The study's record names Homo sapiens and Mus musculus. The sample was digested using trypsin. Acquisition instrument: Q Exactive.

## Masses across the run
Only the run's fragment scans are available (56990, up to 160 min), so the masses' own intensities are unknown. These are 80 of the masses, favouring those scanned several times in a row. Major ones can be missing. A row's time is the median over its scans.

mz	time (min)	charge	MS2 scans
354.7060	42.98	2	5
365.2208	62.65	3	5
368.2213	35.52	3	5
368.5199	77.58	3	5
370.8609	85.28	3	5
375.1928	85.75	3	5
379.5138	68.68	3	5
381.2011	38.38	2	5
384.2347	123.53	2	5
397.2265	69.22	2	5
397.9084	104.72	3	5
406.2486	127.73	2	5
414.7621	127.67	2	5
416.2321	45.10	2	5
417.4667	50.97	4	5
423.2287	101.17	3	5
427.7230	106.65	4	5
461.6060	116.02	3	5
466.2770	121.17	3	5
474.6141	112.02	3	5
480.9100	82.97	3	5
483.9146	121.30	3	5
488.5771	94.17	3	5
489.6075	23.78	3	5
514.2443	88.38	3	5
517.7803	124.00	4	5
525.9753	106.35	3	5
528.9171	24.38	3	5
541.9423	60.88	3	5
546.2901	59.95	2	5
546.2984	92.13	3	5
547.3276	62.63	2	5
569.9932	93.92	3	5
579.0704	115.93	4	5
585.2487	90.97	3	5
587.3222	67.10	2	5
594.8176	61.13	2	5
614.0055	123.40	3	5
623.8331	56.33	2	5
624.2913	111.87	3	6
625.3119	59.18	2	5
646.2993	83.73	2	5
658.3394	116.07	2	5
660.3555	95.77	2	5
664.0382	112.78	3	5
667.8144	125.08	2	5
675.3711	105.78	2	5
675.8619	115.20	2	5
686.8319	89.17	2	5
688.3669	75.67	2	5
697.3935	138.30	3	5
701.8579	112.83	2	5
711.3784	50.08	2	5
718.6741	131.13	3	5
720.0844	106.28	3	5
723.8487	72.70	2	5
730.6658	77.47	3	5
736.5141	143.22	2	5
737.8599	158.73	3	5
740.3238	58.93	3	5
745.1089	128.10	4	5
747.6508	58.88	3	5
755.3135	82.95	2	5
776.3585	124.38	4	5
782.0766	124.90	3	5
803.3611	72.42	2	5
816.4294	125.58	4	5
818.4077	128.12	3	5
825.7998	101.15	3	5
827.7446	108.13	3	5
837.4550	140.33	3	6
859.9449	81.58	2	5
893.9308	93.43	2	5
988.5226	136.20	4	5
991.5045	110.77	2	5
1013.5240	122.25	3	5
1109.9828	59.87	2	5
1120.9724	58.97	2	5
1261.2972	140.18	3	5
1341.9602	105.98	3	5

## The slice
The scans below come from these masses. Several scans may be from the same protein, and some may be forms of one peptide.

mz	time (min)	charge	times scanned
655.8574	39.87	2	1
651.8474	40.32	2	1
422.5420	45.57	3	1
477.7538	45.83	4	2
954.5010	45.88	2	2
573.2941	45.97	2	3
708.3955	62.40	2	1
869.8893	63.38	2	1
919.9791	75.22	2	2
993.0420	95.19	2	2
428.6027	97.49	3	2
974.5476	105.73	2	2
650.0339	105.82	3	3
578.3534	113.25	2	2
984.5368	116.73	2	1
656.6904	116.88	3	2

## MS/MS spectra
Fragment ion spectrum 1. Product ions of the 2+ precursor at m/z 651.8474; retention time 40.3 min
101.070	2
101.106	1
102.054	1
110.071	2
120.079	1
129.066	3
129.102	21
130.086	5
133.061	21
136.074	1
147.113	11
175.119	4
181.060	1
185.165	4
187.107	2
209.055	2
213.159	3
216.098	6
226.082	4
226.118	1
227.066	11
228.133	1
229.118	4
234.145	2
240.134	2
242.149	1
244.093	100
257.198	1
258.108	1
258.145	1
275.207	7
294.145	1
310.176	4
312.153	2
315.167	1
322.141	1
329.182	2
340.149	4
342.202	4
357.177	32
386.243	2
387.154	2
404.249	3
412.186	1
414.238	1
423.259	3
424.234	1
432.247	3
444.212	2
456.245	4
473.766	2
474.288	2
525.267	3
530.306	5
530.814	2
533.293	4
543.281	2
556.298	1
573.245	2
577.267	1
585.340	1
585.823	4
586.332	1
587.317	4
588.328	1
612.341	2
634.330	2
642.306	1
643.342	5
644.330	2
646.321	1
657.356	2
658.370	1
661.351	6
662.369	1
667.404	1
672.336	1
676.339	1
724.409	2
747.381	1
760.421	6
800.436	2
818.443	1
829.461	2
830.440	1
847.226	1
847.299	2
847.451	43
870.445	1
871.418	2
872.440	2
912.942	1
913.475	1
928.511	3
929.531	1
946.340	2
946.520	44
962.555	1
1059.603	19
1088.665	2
Ions assigned: 147.11 is y1 +K; 275.21 is y2 +K; 404.25 is y3 +E; 533.29 is y4 +E; 661.35 is y5 +Q; 760.42 is y6 +V; 847.45 is y7 +S; 424.23 is y7++; 946.52 is y8 +V; 473.77 is y8++; 1059.60 is y9 +I; 530.31 is y9++; 244.09 is b2 +DQ; 357.18 is b3 +I; 456.25 is b4 +V; 543.28 is b5 +S; 129.10 is y1-H2O; 130.09 is y1-NH3; 257.20 is y2-H2O; 386.24 is y3-H2O; 644.33 is y5-NH3; 928.51 is y8-H2O; 585.82 is y10-NH3++; 226.08 is b2-H2O; 227.07 is b2-NH3; 340.15 is b3-NH3; 525.27 is b5-H2O; 216.10 is a2; 329.18 is a3; 185.17 is int IV-CO; 187.11 is int VS; 213.16 is int IV; 228.13 is int VQ; 240.13 is int EK-H2O; 242.15 is int QI; 258.11 is int QE; 258.15 is int EK; 315.17 is int SVQ; 387.15 is int QEE; 101.07 is immonium Q; 101.11 is immonium K; 102.05 is immonium E
Peptide: DQIVSVQEEKK (99%)
Source protein: Shootin-1 (SHTN1, A0MZ66)

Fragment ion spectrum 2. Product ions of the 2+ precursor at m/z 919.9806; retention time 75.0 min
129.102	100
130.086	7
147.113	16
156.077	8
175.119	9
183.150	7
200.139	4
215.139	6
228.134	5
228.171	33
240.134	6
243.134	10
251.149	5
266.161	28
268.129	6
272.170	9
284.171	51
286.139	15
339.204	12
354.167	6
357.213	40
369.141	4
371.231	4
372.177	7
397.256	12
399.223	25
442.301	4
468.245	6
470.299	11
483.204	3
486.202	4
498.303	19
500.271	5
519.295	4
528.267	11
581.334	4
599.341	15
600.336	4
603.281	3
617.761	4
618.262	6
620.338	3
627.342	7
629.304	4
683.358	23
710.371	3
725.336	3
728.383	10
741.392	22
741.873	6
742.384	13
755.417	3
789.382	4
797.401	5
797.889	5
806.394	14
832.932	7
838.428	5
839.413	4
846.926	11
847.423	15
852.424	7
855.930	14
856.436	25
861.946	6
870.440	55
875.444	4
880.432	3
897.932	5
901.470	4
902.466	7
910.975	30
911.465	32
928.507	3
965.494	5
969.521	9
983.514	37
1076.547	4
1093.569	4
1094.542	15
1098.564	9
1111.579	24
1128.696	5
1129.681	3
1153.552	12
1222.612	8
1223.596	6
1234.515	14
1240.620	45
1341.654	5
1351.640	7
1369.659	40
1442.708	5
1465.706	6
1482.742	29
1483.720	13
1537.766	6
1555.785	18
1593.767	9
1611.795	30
Ions assigned: 147.11 is y1 +K; 284.17 is y2 +H; 397.26 is y3 +L; 498.30 is y4 +T; 627.34 is y5 +E; 741.39 is y6 +N; 870.44 is y7 +E; 983.51 is y8 +L; 1111.58 is y9 +Q; 1240.62 is y10 +E; 1369.66 is y11 +E; 1482.74 is y12 +L; 741.87 is y12++; 1611.80 is y13 +E; 806.39 is y13++; 228.17 is b2 +VK; 357.21 is b3 +E; 470.30 is b4 +L; 599.34 is b5 +E; 728.38 is b6 +E; 856.44 is b7 +Q; 969.52 is b8 +L; 1098.56 is b9 +E; 1341.65 is b11 +NE; 1442.71 is b12 +T; 1555.79 is b13 +L; 846.93 is b14++ +H; 129.10 is y1-H2O; 130.09 is y1-NH3; 266.16 is y2-H2O; 852.42 is y7-H2O; 965.49 is y8-H2O; 1093.57 is y9-H2O; 1094.54 is y9-NH3; 1222.61 is y10-H2O; 1223.60 is y10-NH3; 1351.64 is y11-H2O; 1465.71 is y12-NH3; 1593.77 is y13-H2O; 797.40 is y13-H2O++; 797.89 is y13-NH3++; 339.20 is b3-H2O; 581.33 is b5-H2O; 710.37 is b6-H2O; 838.43 is b7-H2O; 839.41 is b7-NH3; 1537.77 is b13-H2O; 442.30 is a4; 910.98 is precursor-H2O++; 911.47 is precursor-NH3++; 215.14 is int TL; 243.13 is int EL; 251.15 is int LH; 354.17 is int ELE-H2O; 371.23 is int KEL; 372.18 is int ELE; 500.27 is int KELE; 847.42 is b14++ isotope
Peptide: VKELEEQLENETLHK (99%)
Source protein: Shootin-1 (SHTN1, A0MZ66)

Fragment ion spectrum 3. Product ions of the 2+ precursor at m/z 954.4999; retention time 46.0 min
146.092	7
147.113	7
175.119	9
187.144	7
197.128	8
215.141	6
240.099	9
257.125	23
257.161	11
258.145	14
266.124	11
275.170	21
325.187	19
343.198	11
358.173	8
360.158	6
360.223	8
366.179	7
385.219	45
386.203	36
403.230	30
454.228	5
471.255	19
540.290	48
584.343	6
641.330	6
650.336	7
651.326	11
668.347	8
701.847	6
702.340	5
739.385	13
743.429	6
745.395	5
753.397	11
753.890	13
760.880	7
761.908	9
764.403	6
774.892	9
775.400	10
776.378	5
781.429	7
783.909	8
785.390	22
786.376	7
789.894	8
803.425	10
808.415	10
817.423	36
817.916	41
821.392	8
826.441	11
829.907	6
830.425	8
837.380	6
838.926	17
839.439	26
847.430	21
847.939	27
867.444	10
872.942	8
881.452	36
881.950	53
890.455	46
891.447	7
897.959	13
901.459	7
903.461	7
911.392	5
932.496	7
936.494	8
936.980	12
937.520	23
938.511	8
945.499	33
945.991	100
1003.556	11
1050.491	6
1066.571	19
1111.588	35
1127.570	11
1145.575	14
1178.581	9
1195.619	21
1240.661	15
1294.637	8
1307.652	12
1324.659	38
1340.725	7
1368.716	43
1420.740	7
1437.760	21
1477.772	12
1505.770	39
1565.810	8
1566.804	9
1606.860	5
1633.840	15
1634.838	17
Ions assigned: 147.11 is y1 +K; 275.17 is y2 +Q; 403.23 is y3 +Q; 540.29 is y4 +H; 668.35 is y5 +Q; 781.43 is y6 +I; 937.52 is y7 +R; 1066.57 is y8 +E; 1195.62 is y9 +E; 1324.66 is y10 +E; 1437.76 is y11 +L; 1565.81 is y12 +Q; 847.43 is y13++ +Q; 897.96 is y14++ +T; 215.14 is b2 +LT; 343.20 is b3 +Q; 471.26 is b4 +Q; 584.34 is b5 +L; 1127.57 is b9; 1240.66 is b10 +I; 1368.72 is b11 +Q; 1505.77 is b12 +H; 753.40 is b12++; 1633.84 is b13 +Q; 817.42 is b13++; 881.45 is b14++ +Q; 257.16 is y2-H2O; 258.15 is y2-NH3; 385.22 is y3-H2O; 386.20 is y3-NH3; 651.33 is y5-NH3; 764.40 is y6-NH3; 1178.58 is y9-NH3; 1307.65 is y10-NH3; 1420.74 is y11-NH3; 774.89 is y12-NH3++; 838.93 is y13-NH3++; 197.13 is b2-H2O; 325.19 is b3-H2O; 454.23 is b4-NH3; 808.42 is b13-H2O++; 872.94 is b14-NH3++; 187.14 is a2; 1340.73 is a11; 1477.77 is a12; 945.50 is precursor-H2O++; 945.99 is precursor-NH3++; 257.13 is int QQ; 266.12 is int QH; 358.17 is int TQQ; 775.40 is y12-NH3++ isotope; 847.94 is y13++ isotope; 881.95 is b14++ isotope; 1566.80 is y12 isotope; 1634.84 is b13 isotope
Peptide: LTQQLEEERIQHQQK (99%)
Source protein: Shootin-1 (SHTN1, A0MZ66)

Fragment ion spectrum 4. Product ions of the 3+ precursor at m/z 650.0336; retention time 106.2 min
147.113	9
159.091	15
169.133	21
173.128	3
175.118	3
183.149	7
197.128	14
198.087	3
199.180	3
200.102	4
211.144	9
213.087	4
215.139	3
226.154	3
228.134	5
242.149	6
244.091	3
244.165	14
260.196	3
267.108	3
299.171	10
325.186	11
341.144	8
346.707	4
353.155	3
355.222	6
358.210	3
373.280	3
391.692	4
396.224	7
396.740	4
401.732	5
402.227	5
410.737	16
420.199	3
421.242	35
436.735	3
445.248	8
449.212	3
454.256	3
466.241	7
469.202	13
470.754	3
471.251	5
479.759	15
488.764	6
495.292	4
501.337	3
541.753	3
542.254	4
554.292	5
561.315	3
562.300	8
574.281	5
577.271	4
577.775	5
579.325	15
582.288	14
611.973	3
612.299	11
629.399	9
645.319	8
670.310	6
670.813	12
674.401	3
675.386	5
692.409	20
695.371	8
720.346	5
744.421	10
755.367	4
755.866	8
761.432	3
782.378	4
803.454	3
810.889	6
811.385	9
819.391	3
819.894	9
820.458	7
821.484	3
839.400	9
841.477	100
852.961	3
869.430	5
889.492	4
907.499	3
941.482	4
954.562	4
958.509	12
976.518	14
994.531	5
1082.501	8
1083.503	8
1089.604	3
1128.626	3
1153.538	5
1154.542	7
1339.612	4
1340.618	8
Ions assigned: 147.11 is y1 +K; 260.20 is y2 +L; 373.28 is y3 +L; 501.34 is y4 +Q; 629.40 is y5 +Q; 744.42 is y6 +D; 841.48 is y7 +P; 421.24 is y7++; 954.56 is y8 +I; 1128.63 is y10 +SS; 353.16 is b3 +QSH; 466.24 is b4 +L; 579.33 is b5 +L; 692.41 is b6 +L; 346.71 is b6++; 410.74 is b7++ +Q; 907.50 is b8 +S; 454.26 is b8++; 994.53 is b9 +S; 198.09 is b2-H2O; 449.21 is b4-NH3; 561.32 is b5-H2O; 562.30 is b5-NH3; 674.40 is b6-H2O; 675.39 is b6-NH3; 401.73 is b7-H2O++; 402.23 is b7-NH3++; 889.49 is b8-H2O; 445.25 is b8-H2O++; 976.52 is b9-H2O; 488.76 is b9-H2O++; 1089.60 is b10-H2O; 213.09 is int PD; 242.15 is int LQ; 244.09 is int DQ; 341.14 is int PDQ; 469.20 is int PDQQ; 582.29 is int PDQQL; 695.37 is int PDQQLL
Peptide: QSHLLLQSSIPDQQLLK (50%); else QSHLLLQSSLPDQQLLK (50%)
Mass alone cannot separate the I and L versions.
Source protein: Shootin-1 (SHTN1, A0MZ66)
Likely interfering peptide: IPVQAVWAGWGHASENPK (3+, m/z 649.67): 211.14 is b2; 244.17 is y2; 358.21 is y3; 574.28 is y5; 645.32 is y6; 782.38 is y7; 839.40 is y8; 1082.50 is y10; 1153.54 is y11; 1339.61 is y12

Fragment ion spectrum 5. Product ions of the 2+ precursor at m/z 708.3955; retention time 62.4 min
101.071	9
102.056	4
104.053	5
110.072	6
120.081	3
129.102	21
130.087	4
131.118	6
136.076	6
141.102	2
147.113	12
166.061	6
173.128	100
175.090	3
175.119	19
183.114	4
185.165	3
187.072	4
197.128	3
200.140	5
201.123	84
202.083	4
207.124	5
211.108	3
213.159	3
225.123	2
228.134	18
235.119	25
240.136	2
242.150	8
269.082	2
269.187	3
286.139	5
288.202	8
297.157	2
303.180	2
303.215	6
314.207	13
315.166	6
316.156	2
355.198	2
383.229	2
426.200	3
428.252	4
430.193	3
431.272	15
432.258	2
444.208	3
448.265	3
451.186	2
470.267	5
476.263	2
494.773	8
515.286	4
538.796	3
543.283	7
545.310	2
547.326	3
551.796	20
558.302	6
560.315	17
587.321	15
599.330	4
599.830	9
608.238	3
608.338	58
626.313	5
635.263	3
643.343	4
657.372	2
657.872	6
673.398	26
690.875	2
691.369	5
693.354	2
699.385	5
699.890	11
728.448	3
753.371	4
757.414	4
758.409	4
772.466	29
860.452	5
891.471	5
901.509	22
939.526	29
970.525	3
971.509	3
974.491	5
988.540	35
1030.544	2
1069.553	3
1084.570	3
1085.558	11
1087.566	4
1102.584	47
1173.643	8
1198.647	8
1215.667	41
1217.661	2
Ions assigned: 147.11 is y1 +K; 303.22 is y2 +R; 431.27 is y3 +Q; 560.32 is y4 +E; 673.40 is y5 +L; 772.47 is y6 +V; 901.51 is y7 +E; 988.54 is y8 +S; 494.77 is y8++; 1102.58 is y9 +N; 551.80 is y9++; 1215.67 is y10 +L; 608.34 is y10++; 657.87 is y11++ +V; 201.12 is b2 +TV; 314.21 is b3 +L; 428.25 is b4 +N; 515.29 is b5 +S; 129.10 is y1-H2O; 130.09 is y1-NH3; 543.28 is y4-NH3; 970.53 is y8-H2O; 971.51 is y8-NH3; 1084.57 is y9-H2O; 1085.56 is y9-NH3; 1198.65 is y10-NH3; 599.33 is y10-H2O++; 599.83 is y10-NH3++; 183.11 is b2-H2O; 626.31 is b6-H2O; 173.13 is a2; 699.39 is precursor-H2O++; 185.17 is int VL-CO; 200.14 is int LN-CO; 202.08 is int NS; 213.16 is int VL; 228.13 is int LN; 297.16 is int LNS-H2O; 315.17 is int LNS; 430.19 is int NSEV; 444.21 is int LNSE; 101.07 is immonium Q; 102.06 is immonium E
Peptide: TVLNSEVLEQRK (99%)
Source protein: Shootin-1 (SHTN1, A0MZ66)

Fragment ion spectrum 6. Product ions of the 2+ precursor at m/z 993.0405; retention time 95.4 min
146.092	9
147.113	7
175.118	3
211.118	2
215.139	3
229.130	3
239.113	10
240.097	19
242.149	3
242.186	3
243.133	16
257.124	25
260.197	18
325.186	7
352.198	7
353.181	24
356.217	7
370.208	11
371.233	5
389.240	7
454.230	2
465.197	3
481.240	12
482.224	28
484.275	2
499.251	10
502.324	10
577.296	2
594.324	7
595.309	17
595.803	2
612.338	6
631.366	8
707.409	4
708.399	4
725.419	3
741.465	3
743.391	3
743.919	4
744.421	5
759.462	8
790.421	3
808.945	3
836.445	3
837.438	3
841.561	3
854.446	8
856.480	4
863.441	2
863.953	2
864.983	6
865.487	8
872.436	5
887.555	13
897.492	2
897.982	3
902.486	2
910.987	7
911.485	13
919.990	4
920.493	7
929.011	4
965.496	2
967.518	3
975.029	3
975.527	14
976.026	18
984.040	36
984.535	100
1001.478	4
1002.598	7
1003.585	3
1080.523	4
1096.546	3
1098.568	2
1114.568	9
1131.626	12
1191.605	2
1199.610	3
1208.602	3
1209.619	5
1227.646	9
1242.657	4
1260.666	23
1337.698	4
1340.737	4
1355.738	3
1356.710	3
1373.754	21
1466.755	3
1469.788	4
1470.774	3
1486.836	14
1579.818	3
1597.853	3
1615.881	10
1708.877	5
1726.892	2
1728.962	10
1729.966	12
Ions assigned: 147.11 is y1 +K; 260.20 is y2 +L; 389.24 is y3 +E; 502.32 is y4 +L; 631.37 is y5 +E; 759.46 is y6 +K; 887.56 is y7 +K; 1131.63 is y9 +ED; 1260.67 is y10 +E; 1373.75 is y11 +L; 1486.84 is y12 +L; 743.92 is y12++; 1615.88 is y13 +E; 1728.96 is y14 +L; 864.98 is y14++; 929.01 is y15++ +Q; 257.12 is b2 +QQ; 370.21 is b3 +L; 499.25 is b4 +E; 612.34 is b5 +L; 725.42 is b6 +L; 863.44 is b14++; 919.99 is b15++ +L; 242.19 is y2-H2O; 371.23 is y3-H2O; 1242.66 is y10-H2O; 1355.74 is y11-H2O; 1597.85 is y13-H2O; 856.48 is y14-NH3++; 920.49 is y15-NH3++; 239.11 is b2-H2O; 240.10 is b2-NH3; 352.20 is b3-H2O; 353.18 is b3-NH3; 481.24 is b4-H2O; 482.22 is b4-NH3; 594.32 is b5-H2O; 595.31 is b5-NH3; 707.41 is b6-H2O; 708.40 is b6-NH3; 836.45 is b7-H2O; 837.44 is b7-NH3; 965.50 is b8-H2O; 1080.52 is b9-H2O; 1337.70 is b11-NH3; 1579.82 is b13-NH3; 790.42 is b13-NH3++; 1708.88 is b14-NH3; 910.99 is b15-H2O++; 911.49 is b15-NH3++; 229.13 is a2; 984.04 is precursor-H2O++; 984.54 is precursor-NH3++; 215.14 is int LE-CO; 242.15 is int QL; 243.13 is int LE; 356.22 is int LEL; 484.28 is int QLEL; 744.42 is y12++ isotope; 865.49 is y14++ isotope; 1729.97 is y14 isotope
Peptide: QQLELLEEDKKELELK (99%)
Source protein: Shootin-1 (SHTN1, A0MZ66)

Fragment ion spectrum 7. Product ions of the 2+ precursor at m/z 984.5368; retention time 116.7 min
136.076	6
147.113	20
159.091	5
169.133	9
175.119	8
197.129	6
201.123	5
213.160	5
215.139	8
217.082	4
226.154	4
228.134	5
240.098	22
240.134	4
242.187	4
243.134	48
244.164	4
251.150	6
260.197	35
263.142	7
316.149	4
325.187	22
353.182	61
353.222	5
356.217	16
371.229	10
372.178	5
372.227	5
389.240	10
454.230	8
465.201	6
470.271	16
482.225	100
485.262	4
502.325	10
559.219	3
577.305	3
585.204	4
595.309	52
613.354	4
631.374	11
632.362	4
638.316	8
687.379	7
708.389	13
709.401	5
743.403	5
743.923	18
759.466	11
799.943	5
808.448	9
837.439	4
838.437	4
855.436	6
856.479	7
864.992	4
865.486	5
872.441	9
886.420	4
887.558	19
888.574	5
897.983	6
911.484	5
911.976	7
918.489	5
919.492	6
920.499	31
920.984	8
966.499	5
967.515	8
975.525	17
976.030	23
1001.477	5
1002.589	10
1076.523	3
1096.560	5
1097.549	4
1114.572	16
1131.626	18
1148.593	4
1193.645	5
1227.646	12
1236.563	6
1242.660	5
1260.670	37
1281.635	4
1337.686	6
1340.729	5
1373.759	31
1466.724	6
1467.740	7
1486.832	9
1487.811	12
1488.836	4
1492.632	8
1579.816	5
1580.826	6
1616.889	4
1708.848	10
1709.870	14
Against scan 6, this peptide measures about 17.01 Da lighter. Recurring here: scan 6's y6, y7, y9, y10, y11, y12, y12++ and y14++. Shifted by that mass, divided by the ion's charge: scan 6's b15++ to 911.48.
Ions assigned: 147.11 is y1 +K; 260.20 is y2 +L; 389.24 is y3 +E; 502.33 is y4 +L; 631.37 is y5 +E; 759.47 is y6 +K; 887.56 is y7 +K; 1002.59 is y8 +D; 1131.63 is y9 +E; 1260.67 is y10 +E; 1373.76 is y11 +L; 687.38 is y11++; 1486.83 is y12 +L; 743.92 is y12++; 808.45 is y13++ +E; 864.99 is y14++ +L; 240.10 is b2 +[-17.0265]-QQ; 353.18 is b3 +L; 482.23 is b4 +E; 595.31 is b5 +L; 708.39 is b6 +L; 837.44 is b7 +E; 1337.69 is b11; 1466.72 is b12 +E; 1579.82 is b13 +L; 1708.85 is b14 +E; 911.48 is b15++ +L; 242.19 is y2-H2O; 371.23 is y3-H2O; 613.35 is y5-H2O; 1242.66 is y10-H2O; 799.94 is y13-NH3++; 856.48 is y14-NH3++; 920.50 is y15-NH3++; 465.20 is b4-NH3; 577.31 is b5-H2O; 325.19 is a3; 454.23 is a4; 975.53 is precursor-H2O++; 976.03 is precursor-NH3++; 215.14 is int LE-CO; 243.13 is int LE; 356.22 is int LEL; 372.18 is int LEE; 372.23 is int DKK; 485.26 is int ELLE; 838.44 is b7 isotope; 865.49 is y14++ isotope; 1580.83 is b13 isotope
Peptide: [-17.0265]-QQLELLEEDKKELELK (90%)
Source protein: Shootin-1 (SHTN1, A0MZ66)

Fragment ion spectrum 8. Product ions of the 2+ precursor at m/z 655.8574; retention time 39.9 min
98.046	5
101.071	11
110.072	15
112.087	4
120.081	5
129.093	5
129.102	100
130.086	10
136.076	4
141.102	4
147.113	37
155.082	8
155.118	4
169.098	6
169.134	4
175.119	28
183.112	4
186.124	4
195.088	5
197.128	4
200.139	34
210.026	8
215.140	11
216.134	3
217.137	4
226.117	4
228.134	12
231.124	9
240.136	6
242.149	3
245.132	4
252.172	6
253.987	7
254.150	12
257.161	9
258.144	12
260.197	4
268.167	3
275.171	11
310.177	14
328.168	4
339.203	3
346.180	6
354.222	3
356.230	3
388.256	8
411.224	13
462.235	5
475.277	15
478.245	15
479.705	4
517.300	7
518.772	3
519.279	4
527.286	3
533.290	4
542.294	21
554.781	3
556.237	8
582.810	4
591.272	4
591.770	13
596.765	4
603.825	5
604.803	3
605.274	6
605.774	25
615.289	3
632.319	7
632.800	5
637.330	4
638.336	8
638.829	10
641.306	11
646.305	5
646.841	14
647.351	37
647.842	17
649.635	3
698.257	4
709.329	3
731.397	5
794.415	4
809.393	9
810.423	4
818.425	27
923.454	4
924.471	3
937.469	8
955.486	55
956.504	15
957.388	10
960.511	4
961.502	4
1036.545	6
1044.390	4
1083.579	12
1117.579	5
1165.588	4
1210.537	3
Ions assigned: 147.11 is y1 +K; 275.17 is y2 +Q; 388.26 is y3 +L; 517.30 is y4 +E; 632.32 is y5 +D; 731.40 is y6 +V; 818.43 is y7 +S; 955.49 is y8 +H; 478.25 is y8++; 1083.58 is y9 +K; 542.29 is y9++; 228.13 is b2 +NL; 356.23 is b3 +K; 794.42 is b7; 923.45 is b8 +E; 462.24 is b8++; 1036.55 is b9 +L; 518.77 is b9++; 582.81 is b10++ +Q; 129.10 is y1-H2O; 130.09 is y1-NH3; 257.16 is y2-H2O; 258.14 is y2-NH3; 937.47 is y8-H2O; 533.29 is y9-H2O++; 339.20 is b3-NH3; 475.28 is b4-H2O; 200.14 is a2; 647.35 is precursor-NH3++; 242.15 is int LQ; 101.07 is immonium Q; 110.07 is immonium H
Peptide: NLKHSVDELQK (99%)
Source protein: Shootin-1 (SHTN1, A0MZ66)

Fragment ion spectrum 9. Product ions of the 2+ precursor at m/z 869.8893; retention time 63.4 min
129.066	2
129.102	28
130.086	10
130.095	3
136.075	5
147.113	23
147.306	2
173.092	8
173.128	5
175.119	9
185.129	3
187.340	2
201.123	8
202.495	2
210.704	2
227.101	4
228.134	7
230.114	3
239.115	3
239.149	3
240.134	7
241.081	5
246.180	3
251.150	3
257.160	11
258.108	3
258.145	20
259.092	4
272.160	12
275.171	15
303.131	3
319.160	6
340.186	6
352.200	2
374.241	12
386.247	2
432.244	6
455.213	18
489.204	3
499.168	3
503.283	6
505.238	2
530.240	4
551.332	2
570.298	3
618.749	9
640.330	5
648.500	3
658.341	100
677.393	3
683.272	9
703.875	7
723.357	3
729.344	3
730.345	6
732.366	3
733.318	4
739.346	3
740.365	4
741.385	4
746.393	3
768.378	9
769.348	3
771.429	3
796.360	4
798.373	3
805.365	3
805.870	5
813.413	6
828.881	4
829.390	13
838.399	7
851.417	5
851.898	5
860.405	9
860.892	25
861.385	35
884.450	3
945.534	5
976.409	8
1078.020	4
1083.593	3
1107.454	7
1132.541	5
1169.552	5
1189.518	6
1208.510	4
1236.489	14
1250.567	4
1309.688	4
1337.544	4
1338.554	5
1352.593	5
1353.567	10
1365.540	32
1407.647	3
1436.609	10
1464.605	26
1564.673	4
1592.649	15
Ions assigned: 147.11 is y1 +K; 275.17 is y2 +Q; 374.24 is y3 +V; 503.28 is y4 +E; 1250.57 is y10; 303.13 is b3 +SSQ; 489.20 is b4 +W; 976.41 is b8; 1107.45 is b9 +M; 1236.49 is b10 +E; 618.75 is b10++; 1365.54 is b11 +E; 683.27 is b11++; 1464.61 is b12 +V; 1592.65 is b13 +Q; 129.10 is y1-H2O; 130.09 is y1-NH3; 257.16 is y2-H2O; 258.15 is y2-NH3; 1337.54 is a11; 1436.61 is a12; 1564.67 is a13; 860.89 is precursor-H2O++; 861.39 is precursor-NH3++; 1338.55 is a11 isotope
Peptide: SSQWSRDEMEEVQK (99%)
Source protein: Mitochondrial ribonuclease P catalytic subunit (PRORP, O15091)

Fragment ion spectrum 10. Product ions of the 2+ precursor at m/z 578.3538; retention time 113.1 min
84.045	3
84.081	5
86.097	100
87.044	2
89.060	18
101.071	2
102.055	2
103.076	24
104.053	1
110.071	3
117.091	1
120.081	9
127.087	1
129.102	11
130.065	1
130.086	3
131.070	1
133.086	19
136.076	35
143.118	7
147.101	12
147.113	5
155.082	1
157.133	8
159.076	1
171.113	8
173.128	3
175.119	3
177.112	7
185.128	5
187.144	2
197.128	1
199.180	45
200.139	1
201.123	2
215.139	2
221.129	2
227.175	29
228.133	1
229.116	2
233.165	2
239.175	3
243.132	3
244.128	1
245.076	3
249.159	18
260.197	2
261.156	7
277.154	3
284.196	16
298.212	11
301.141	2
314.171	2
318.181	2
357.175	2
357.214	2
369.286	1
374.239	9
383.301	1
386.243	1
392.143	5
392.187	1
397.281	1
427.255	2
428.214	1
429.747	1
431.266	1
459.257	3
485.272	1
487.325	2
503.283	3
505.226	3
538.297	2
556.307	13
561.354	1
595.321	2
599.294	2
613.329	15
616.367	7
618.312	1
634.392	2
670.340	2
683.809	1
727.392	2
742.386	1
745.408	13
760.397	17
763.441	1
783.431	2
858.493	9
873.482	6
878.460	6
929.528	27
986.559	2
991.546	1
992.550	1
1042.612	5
Ions assigned: 147.11 is y1 +K; 260.20 is y2 +L; 374.24 is y3 +N; 503.28 is y4 +E; 616.37 is y5 +L; 745.41 is y6 +E; 858.49 is y7 +I; 429.75 is y7++; 929.53 is y8 +A; 1042.61 is y9 +L; 227.18 is b2 +IL; 298.21 is b3 +A; 129.10 is y1-H2O; 130.09 is y1-NH3; 357.21 is y3-NH3; 485.27 is y4-H2O; 727.39 is y6-H2O; 199.18 is a2; 157.13 is int LA-CO; 185.13 is int LA; 200.14 is int NL-CO; 215.14 is int IE-CO; 228.13 is int NL; 243.13 is int IE; 314.17 is int AIE; 357.18 is int LEN; 427.26 is int LAIE; 84.05 is immonium E-H2O; 84.08 is immonium K-NH3; 86.10 is immonium L/I; 102.06 is immonium E
Peptide: ILAIELENLK (99%)
Source protein: Shootin-1 (SHTN1, A0MZ66)
Likely interfering peptide: GILLFGPPGTGK (2+, m/z 578.84): 171.11 is b2; 284.20 is b3; 397.28 is b4; 459.26 is y5; 556.31 is y6; 613.33 is y7; 760.40 is y8; 873.48 is y9

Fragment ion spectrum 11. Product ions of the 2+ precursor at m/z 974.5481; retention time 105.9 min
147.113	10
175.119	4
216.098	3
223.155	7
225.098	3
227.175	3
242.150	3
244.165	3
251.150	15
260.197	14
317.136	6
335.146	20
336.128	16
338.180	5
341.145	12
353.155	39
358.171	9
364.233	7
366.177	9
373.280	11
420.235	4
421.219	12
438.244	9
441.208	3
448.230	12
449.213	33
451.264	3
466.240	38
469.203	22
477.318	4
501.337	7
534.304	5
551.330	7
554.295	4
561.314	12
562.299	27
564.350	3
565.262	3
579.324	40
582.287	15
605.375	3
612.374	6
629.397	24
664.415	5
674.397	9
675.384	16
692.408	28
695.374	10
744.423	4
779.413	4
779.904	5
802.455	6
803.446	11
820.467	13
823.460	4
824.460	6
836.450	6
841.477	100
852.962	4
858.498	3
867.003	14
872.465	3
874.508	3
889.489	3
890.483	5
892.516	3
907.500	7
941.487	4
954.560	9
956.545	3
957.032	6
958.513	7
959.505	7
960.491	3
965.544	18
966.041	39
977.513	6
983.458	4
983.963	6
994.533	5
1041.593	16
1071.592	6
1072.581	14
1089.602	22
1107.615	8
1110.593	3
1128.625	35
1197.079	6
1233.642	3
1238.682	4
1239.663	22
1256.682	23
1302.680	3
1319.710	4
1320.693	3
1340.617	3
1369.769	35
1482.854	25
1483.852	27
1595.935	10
Ions assigned: 147.11 is y1 +K; 260.20 is y2 +L; 373.28 is y3 +L; 501.34 is y4 +Q; 629.40 is y5 +Q; 744.42 is y6 +D; 841.48 is y7 +P; 954.56 is y8 +I; 1041.59 is y9 +S; 1128.63 is y10 +S; 1256.68 is y11 +Q; 1369.77 is y12 +L; 1482.85 is y13 +L; 1595.94 is y14 +L; 867.00 is y15++ +H; 216.10 is b2 +QS; 353.16 is b3 +H; 466.24 is b4 +L; 579.32 is b5 +L; 692.41 is b6 +L; 820.47 is b7 +Q; 907.50 is b8 +S; 994.53 is b9 +S; 1107.62 is b10 +I; 612.37 is y5-NH3; 823.46 is y7-H2O; 1238.68 is y11-H2O; 1239.66 is y11-NH3; 335.15 is b3-H2O; 336.13 is b3-NH3; 448.23 is b4-H2O; 449.21 is b4-NH3; 561.31 is b5-H2O; 562.30 is b5-NH3; 674.40 is b6-H2O; 675.38 is b6-NH3; 802.46 is b7-H2O; 803.45 is b7-NH3; 889.49 is b8-H2O; 977.51 is b9-NH3; 1089.60 is b10-H2O; 438.24 is a4; 551.33 is a5; 664.42 is a6; 965.54 is precursor-H2O++; 966.04 is precursor-NH3++; 223.16 is int HL-CO; 225.10 is int SH; 227.18 is int LL; 242.15 is int LQ; 251.15 is int HL; 338.18 is int SHL; 341.15 is int PDQ; 364.23 is int HLL; 451.26 is int SHLL; 469.20 is int PDQQ; 477.32 is int HLLL; 582.29 is int PDQQL; 695.37 is int PDQQLL; 1483.85 is y13 isotope
Peptide: QSHLLLQSSIPDQQLLK (50%); else QSHLLLQSSLPDQQLLK (50%)
Mass alone cannot separate the I and L versions.
Source protein: Shootin-1 (SHTN1, A0MZ66)

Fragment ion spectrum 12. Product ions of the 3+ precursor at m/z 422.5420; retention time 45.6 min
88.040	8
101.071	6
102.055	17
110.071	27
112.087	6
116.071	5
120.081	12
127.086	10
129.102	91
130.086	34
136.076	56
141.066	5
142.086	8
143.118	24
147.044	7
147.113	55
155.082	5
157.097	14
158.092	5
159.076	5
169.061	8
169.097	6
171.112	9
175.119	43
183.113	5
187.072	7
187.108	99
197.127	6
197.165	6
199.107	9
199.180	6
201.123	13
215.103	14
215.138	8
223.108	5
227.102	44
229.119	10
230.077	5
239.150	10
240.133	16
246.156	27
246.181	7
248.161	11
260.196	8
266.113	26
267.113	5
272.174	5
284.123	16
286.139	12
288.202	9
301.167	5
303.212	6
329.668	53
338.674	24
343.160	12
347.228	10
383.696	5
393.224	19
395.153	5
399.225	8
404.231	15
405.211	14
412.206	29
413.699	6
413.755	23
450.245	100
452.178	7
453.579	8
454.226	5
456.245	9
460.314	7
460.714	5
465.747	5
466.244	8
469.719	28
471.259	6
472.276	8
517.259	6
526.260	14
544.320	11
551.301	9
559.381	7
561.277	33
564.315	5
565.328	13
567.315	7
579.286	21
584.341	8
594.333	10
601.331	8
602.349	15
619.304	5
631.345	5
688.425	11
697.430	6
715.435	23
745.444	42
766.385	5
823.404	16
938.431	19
Ions assigned: 147.11 is y1 +K; 303.21 is y2 +R; 594.33 is y4 +QY; 766.39 is y6 +GD; 383.70 is y6++; 823.40 is y7 +G; 412.21 is y7++; 938.43 is y8 +D; 469.72 is y8++; 526.26 is y9++ +I; 215.10 is b2 +DV; 129.10 is y1-H2O; 130.09 is y1-NH3; 460.71 is y8-H2O++; 517.26 is y9-H2O++; 88.04 is a1; 187.11 is a2; 230.08 is int DGG; 286.14 is int IDG; 343.16 is int IDGG; 101.07 is immonium Q; 112.09 is immonium R-NH3; 136.08 is immonium Y
Peptide: DVIDGGDQYRK (99%)
Source protein: Mitochondrial ribonuclease P catalytic subunit (PRORP, O15091)

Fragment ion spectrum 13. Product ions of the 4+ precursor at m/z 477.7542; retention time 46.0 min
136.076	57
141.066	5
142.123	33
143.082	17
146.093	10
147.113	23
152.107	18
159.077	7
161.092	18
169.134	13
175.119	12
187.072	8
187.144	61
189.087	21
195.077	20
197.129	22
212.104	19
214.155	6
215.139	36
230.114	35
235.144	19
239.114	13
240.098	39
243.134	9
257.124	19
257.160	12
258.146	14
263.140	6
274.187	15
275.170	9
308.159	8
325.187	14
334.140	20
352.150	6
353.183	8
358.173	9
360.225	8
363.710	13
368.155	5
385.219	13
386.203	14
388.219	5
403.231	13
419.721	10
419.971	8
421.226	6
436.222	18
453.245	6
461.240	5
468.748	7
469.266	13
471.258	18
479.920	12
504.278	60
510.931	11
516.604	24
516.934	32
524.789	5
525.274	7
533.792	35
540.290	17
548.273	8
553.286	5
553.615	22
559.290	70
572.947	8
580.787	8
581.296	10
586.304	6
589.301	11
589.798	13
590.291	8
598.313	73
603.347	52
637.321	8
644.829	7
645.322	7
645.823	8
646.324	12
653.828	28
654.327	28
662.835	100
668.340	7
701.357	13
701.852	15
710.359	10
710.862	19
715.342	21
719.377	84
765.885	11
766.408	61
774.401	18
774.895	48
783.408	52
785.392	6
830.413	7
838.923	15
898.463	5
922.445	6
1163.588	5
The same neutral mass as scan 3, at another charge and at about the same time. The peaks in common include scan 3's b2, b4, y1, y2, y3 and y4.
Ions assigned: 147.11 is y1 +K; 275.17 is y2 +Q; 403.23 is y3 +Q; 540.29 is y4 +H; 469.27 is y7++ +RIQ; 533.79 is y8++ +E; 598.31 is y9++ +E; 662.84 is y10++ +E; 719.38 is y11++ +L; 479.92 is y11+++; 783.41 is y12++ +Q; 215.14 is b2 +LT; 471.26 is b4 +QQ; 257.16 is y2-H2O; 258.15 is y2-NH3; 385.22 is y3-H2O; 386.20 is y3-NH3; 524.79 is y8-H2O++; 525.27 is y8-NH3++; 589.80 is y9-NH3++; 653.83 is y10-H2O++; 654.33 is y10-NH3++; 710.86 is y11-NH3++; 774.40 is y12-H2O++; 774.90 is y12-NH3++; 838.92 is y13-NH3++; 197.13 is b2-H2O; 325.19 is b3-H2O; 453.25 is b4-H2O; 187.14 is a2; 212.10 is int TQ-H2O; 230.11 is int TQ; 243.13 is int LE; 257.12 is int QQ; 358.17 is int TQQ
Peptide: LTQQLEEERIQHQQK (99%)
Source protein: Shootin-1 (SHTN1, A0MZ66)

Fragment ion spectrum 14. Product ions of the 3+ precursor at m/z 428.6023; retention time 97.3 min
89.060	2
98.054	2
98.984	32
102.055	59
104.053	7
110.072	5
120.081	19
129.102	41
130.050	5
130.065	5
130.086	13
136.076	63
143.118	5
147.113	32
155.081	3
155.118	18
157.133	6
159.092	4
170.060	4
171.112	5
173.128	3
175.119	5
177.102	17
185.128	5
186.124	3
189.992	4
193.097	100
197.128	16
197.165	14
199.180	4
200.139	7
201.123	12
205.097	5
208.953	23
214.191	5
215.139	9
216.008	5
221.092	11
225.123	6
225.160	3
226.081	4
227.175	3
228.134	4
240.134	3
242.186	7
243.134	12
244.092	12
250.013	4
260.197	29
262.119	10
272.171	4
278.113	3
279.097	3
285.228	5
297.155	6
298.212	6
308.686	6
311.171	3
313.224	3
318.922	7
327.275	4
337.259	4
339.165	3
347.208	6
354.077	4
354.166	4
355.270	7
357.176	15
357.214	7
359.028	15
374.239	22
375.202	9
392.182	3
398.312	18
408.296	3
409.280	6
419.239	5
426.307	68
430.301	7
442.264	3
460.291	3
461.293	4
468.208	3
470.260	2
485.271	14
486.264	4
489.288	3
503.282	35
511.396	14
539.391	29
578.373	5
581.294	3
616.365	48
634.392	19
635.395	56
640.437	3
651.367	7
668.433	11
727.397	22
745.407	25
Against scan 10, this peptide measures about 128.09 Da heavier. The peaks in common include that scan's y1, y2, y3, y4, y5 and y6. Moved by the same mass: scan 10's b2 to 355.27 (b3 here), b3 to 426.31 (b4 here).
Ions assigned: 147.11 is y1 +K; 260.20 is y2 +L; 374.24 is y3 +N; 503.28 is y4 +E; 616.37 is y5 +L; 308.69 is y5++; 745.41 is y6 +E; 242.19 is b2 +KI; 355.27 is b3 +L; 426.31 is b4 +A; 539.39 is b5 +I; 668.43 is b6 +E; 129.10 is y1-H2O; 130.09 is y1-NH3; 357.21 is y3-NH3; 485.27 is y4-H2O; 727.40 is y6-H2O; 225.16 is b2-NH3; 337.26 is b3-H2O; 408.30 is b4-H2O; 409.28 is b4-NH3; 214.19 is a2; 327.28 is a3; 398.31 is a4; 511.40 is a5; 640.44 is a6; 298.21 is int ILA; 339.17 is int LEN-H2O; 357.18 is int LEN; 470.26 is int LENL; 102.06 is immonium E
Peptide: KILAIELENLK (99%)
Source protein: Shootin-1 (SHTN1, A0MZ66)

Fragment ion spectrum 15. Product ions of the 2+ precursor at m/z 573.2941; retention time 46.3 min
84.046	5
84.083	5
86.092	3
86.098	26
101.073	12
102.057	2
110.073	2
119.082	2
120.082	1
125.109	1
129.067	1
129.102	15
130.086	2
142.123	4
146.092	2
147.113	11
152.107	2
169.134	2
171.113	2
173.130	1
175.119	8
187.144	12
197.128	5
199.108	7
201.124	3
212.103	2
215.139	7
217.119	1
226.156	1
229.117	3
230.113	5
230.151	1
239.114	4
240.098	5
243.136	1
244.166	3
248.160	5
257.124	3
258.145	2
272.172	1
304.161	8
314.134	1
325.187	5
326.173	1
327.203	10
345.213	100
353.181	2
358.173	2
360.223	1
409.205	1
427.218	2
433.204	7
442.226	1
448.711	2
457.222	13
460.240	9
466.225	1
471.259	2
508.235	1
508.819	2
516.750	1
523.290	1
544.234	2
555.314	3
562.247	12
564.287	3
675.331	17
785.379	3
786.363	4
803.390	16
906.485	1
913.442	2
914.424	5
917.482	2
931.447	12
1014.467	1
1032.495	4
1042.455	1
Compared with scan 3, this peptide measures about 762.41 Da lighter. Recurring here: that scan's b2 and b4. Shifted by that mass, divided by the ion's charge: that scan's y8 to 304.16 (y2 here), y9 to 433.20 (y3 here), y10 to 562.25 (y4 here), y12 to 803.39 (y6 here), y13++ to 466.23 (y7++ here).
Ions assigned: 175.12 is y1 +R; 304.16 is y2 +E; 433.20 is y3 +E; 562.25 is y4 +E; 675.33 is y5 +L; 803.39 is y6 +Q; 931.45 is y7 +Q; 466.23 is y7++; 1032.50 is y8 +T; 516.75 is y8++; 215.14 is b2 +LT; 471.26 is b4 +QQ; 544.23 is y4-H2O; 785.38 is y6-H2O; 786.36 is y6-NH3; 913.44 is y7-H2O; 914.42 is y7-NH3; 457.22 is y7-H2O++; 508.24 is y8-NH3++; 197.13 is b2-H2O; 325.19 is b3-H2O; 326.17 is b3-NH3; 187.14 is a2; 564.29 is precursor-H2O++; 358.17 is int TQQ; 86.10 is immonium L/I
Peptide: LTQQLEEER (99%)
Source protein: Shootin-1 (SHTN1, A0MZ66)

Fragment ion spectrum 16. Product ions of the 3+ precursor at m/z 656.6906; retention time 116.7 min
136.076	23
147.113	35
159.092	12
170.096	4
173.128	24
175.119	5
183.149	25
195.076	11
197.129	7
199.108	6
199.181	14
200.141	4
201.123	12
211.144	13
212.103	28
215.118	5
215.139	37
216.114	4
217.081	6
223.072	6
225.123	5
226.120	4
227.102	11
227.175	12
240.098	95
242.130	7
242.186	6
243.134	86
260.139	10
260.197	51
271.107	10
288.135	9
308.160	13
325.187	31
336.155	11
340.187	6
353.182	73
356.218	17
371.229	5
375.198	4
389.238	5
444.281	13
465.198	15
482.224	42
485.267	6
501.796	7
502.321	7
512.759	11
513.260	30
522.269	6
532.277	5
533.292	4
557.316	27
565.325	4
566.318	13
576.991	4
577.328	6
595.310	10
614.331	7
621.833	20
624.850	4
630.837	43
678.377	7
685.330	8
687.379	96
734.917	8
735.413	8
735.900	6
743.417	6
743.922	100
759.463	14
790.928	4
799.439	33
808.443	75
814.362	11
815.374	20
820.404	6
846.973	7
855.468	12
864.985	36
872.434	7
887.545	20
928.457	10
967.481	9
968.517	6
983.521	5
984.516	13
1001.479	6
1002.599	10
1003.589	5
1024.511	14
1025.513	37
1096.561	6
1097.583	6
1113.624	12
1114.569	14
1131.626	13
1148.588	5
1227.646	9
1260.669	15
Same neutral mass as scan 7, at another charge and at about the same time. Shared peaks include that scan's y4, y6, y9, y10, y11++, y12++, y13++ and y14++.
Ions assigned: 147.11 is y1 +K; 260.20 is y2 +L; 389.24 is y3 +E; 502.32 is y4 +L; 759.46 is y6 +KE; 444.28 is y7++ +K; 501.80 is y8++ +D; 1131.63 is y9 +E; 566.32 is y9++; 1260.67 is y10 +E; 630.84 is y10++; 687.38 is y11++ +L; 743.92 is y12++ +L; 808.44 is y13++ +E; 864.99 is y14++ +L; 576.99 is y14+++; 240.10 is b2 +[-17.0265]-QQ; 353.18 is b3 +L; 482.22 is b4 +E; 595.31 is b5 +L; 242.19 is y2-H2O; 371.23 is y3-H2O; 1113.62 is y9-H2O; 557.32 is y9-H2O++; 621.83 is y10-H2O++; 678.38 is y11-H2O++; 734.92 is y12-H2O++; 735.41 is y12-NH3++; 799.44 is y13-H2O++; 223.07 is b2-NH3; 336.16 is b3-NH3; 465.20 is b4-NH3; 820.40 is b7-NH3; 212.10 is a2; 325.19 is a3; 199.18 is int LL-CO; 215.14 is int LE-CO; 225.12 is int LE-H2O; 227.18 is int LL; 243.13 is int LE; 356.22 is int LEL; 577.33 is y14+++ isotope
Peptide: [-17.0265]-QQLELLEEDKKELELK (99%)
Source protein: Shootin-1 (SHTN1, A0MZ66)

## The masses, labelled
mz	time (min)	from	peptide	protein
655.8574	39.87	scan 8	NLKHSVDELQK	SHTN1
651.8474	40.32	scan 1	DQIVSVQEEKK	SHTN1
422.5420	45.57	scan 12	DVIDGGDQYRK	PRORP
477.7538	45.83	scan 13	LTQQLEEERIQHQQK	SHTN1
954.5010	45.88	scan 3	LTQQLEEERIQHQQK	SHTN1
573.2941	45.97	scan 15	LTQQLEEER	SHTN1
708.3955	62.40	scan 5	TVLNSEVLEQRK	SHTN1
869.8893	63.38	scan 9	SSQWSRDEMEEVQK	PRORP
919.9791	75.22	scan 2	VKELEEQLENETLHK	SHTN1
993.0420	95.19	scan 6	QQLELLEEDKKELELK	SHTN1
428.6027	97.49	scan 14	KILAIELENLK	SHTN1
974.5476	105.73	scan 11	QSHLLLQSSIPDQQLLK (I or L uncertain)	SHTN1
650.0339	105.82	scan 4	QSHLLLQSSIPDQQLLK (I or L uncertain)	SHTN1
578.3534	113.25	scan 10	ILAIELENLK	SHTN1
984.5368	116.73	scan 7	[-17.0265]-QQLELLEEDKKELELK	SHTN1
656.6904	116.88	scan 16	[-17.0265]-QQLELLEEDKKELELK	SHTN1

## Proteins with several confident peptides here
- Scans 1, 2, 3, 4, 5, 6, 7, 8, 10, 11, 13, 14, 15 and 16: 10 peptides of Shootin-1 (SHTN1, A0MZ66). These scans cover residues 149-169, 187-198, 248-264, 272-301, 308-323 and 333-343 of its 631 residues.
- Scans 9 and 12: 2 peptides of Mitochondrial ribonuclease P catalytic subunit (PRORP, O15091). These scans cover residues 375-385 and 452-465 of its 583 residues.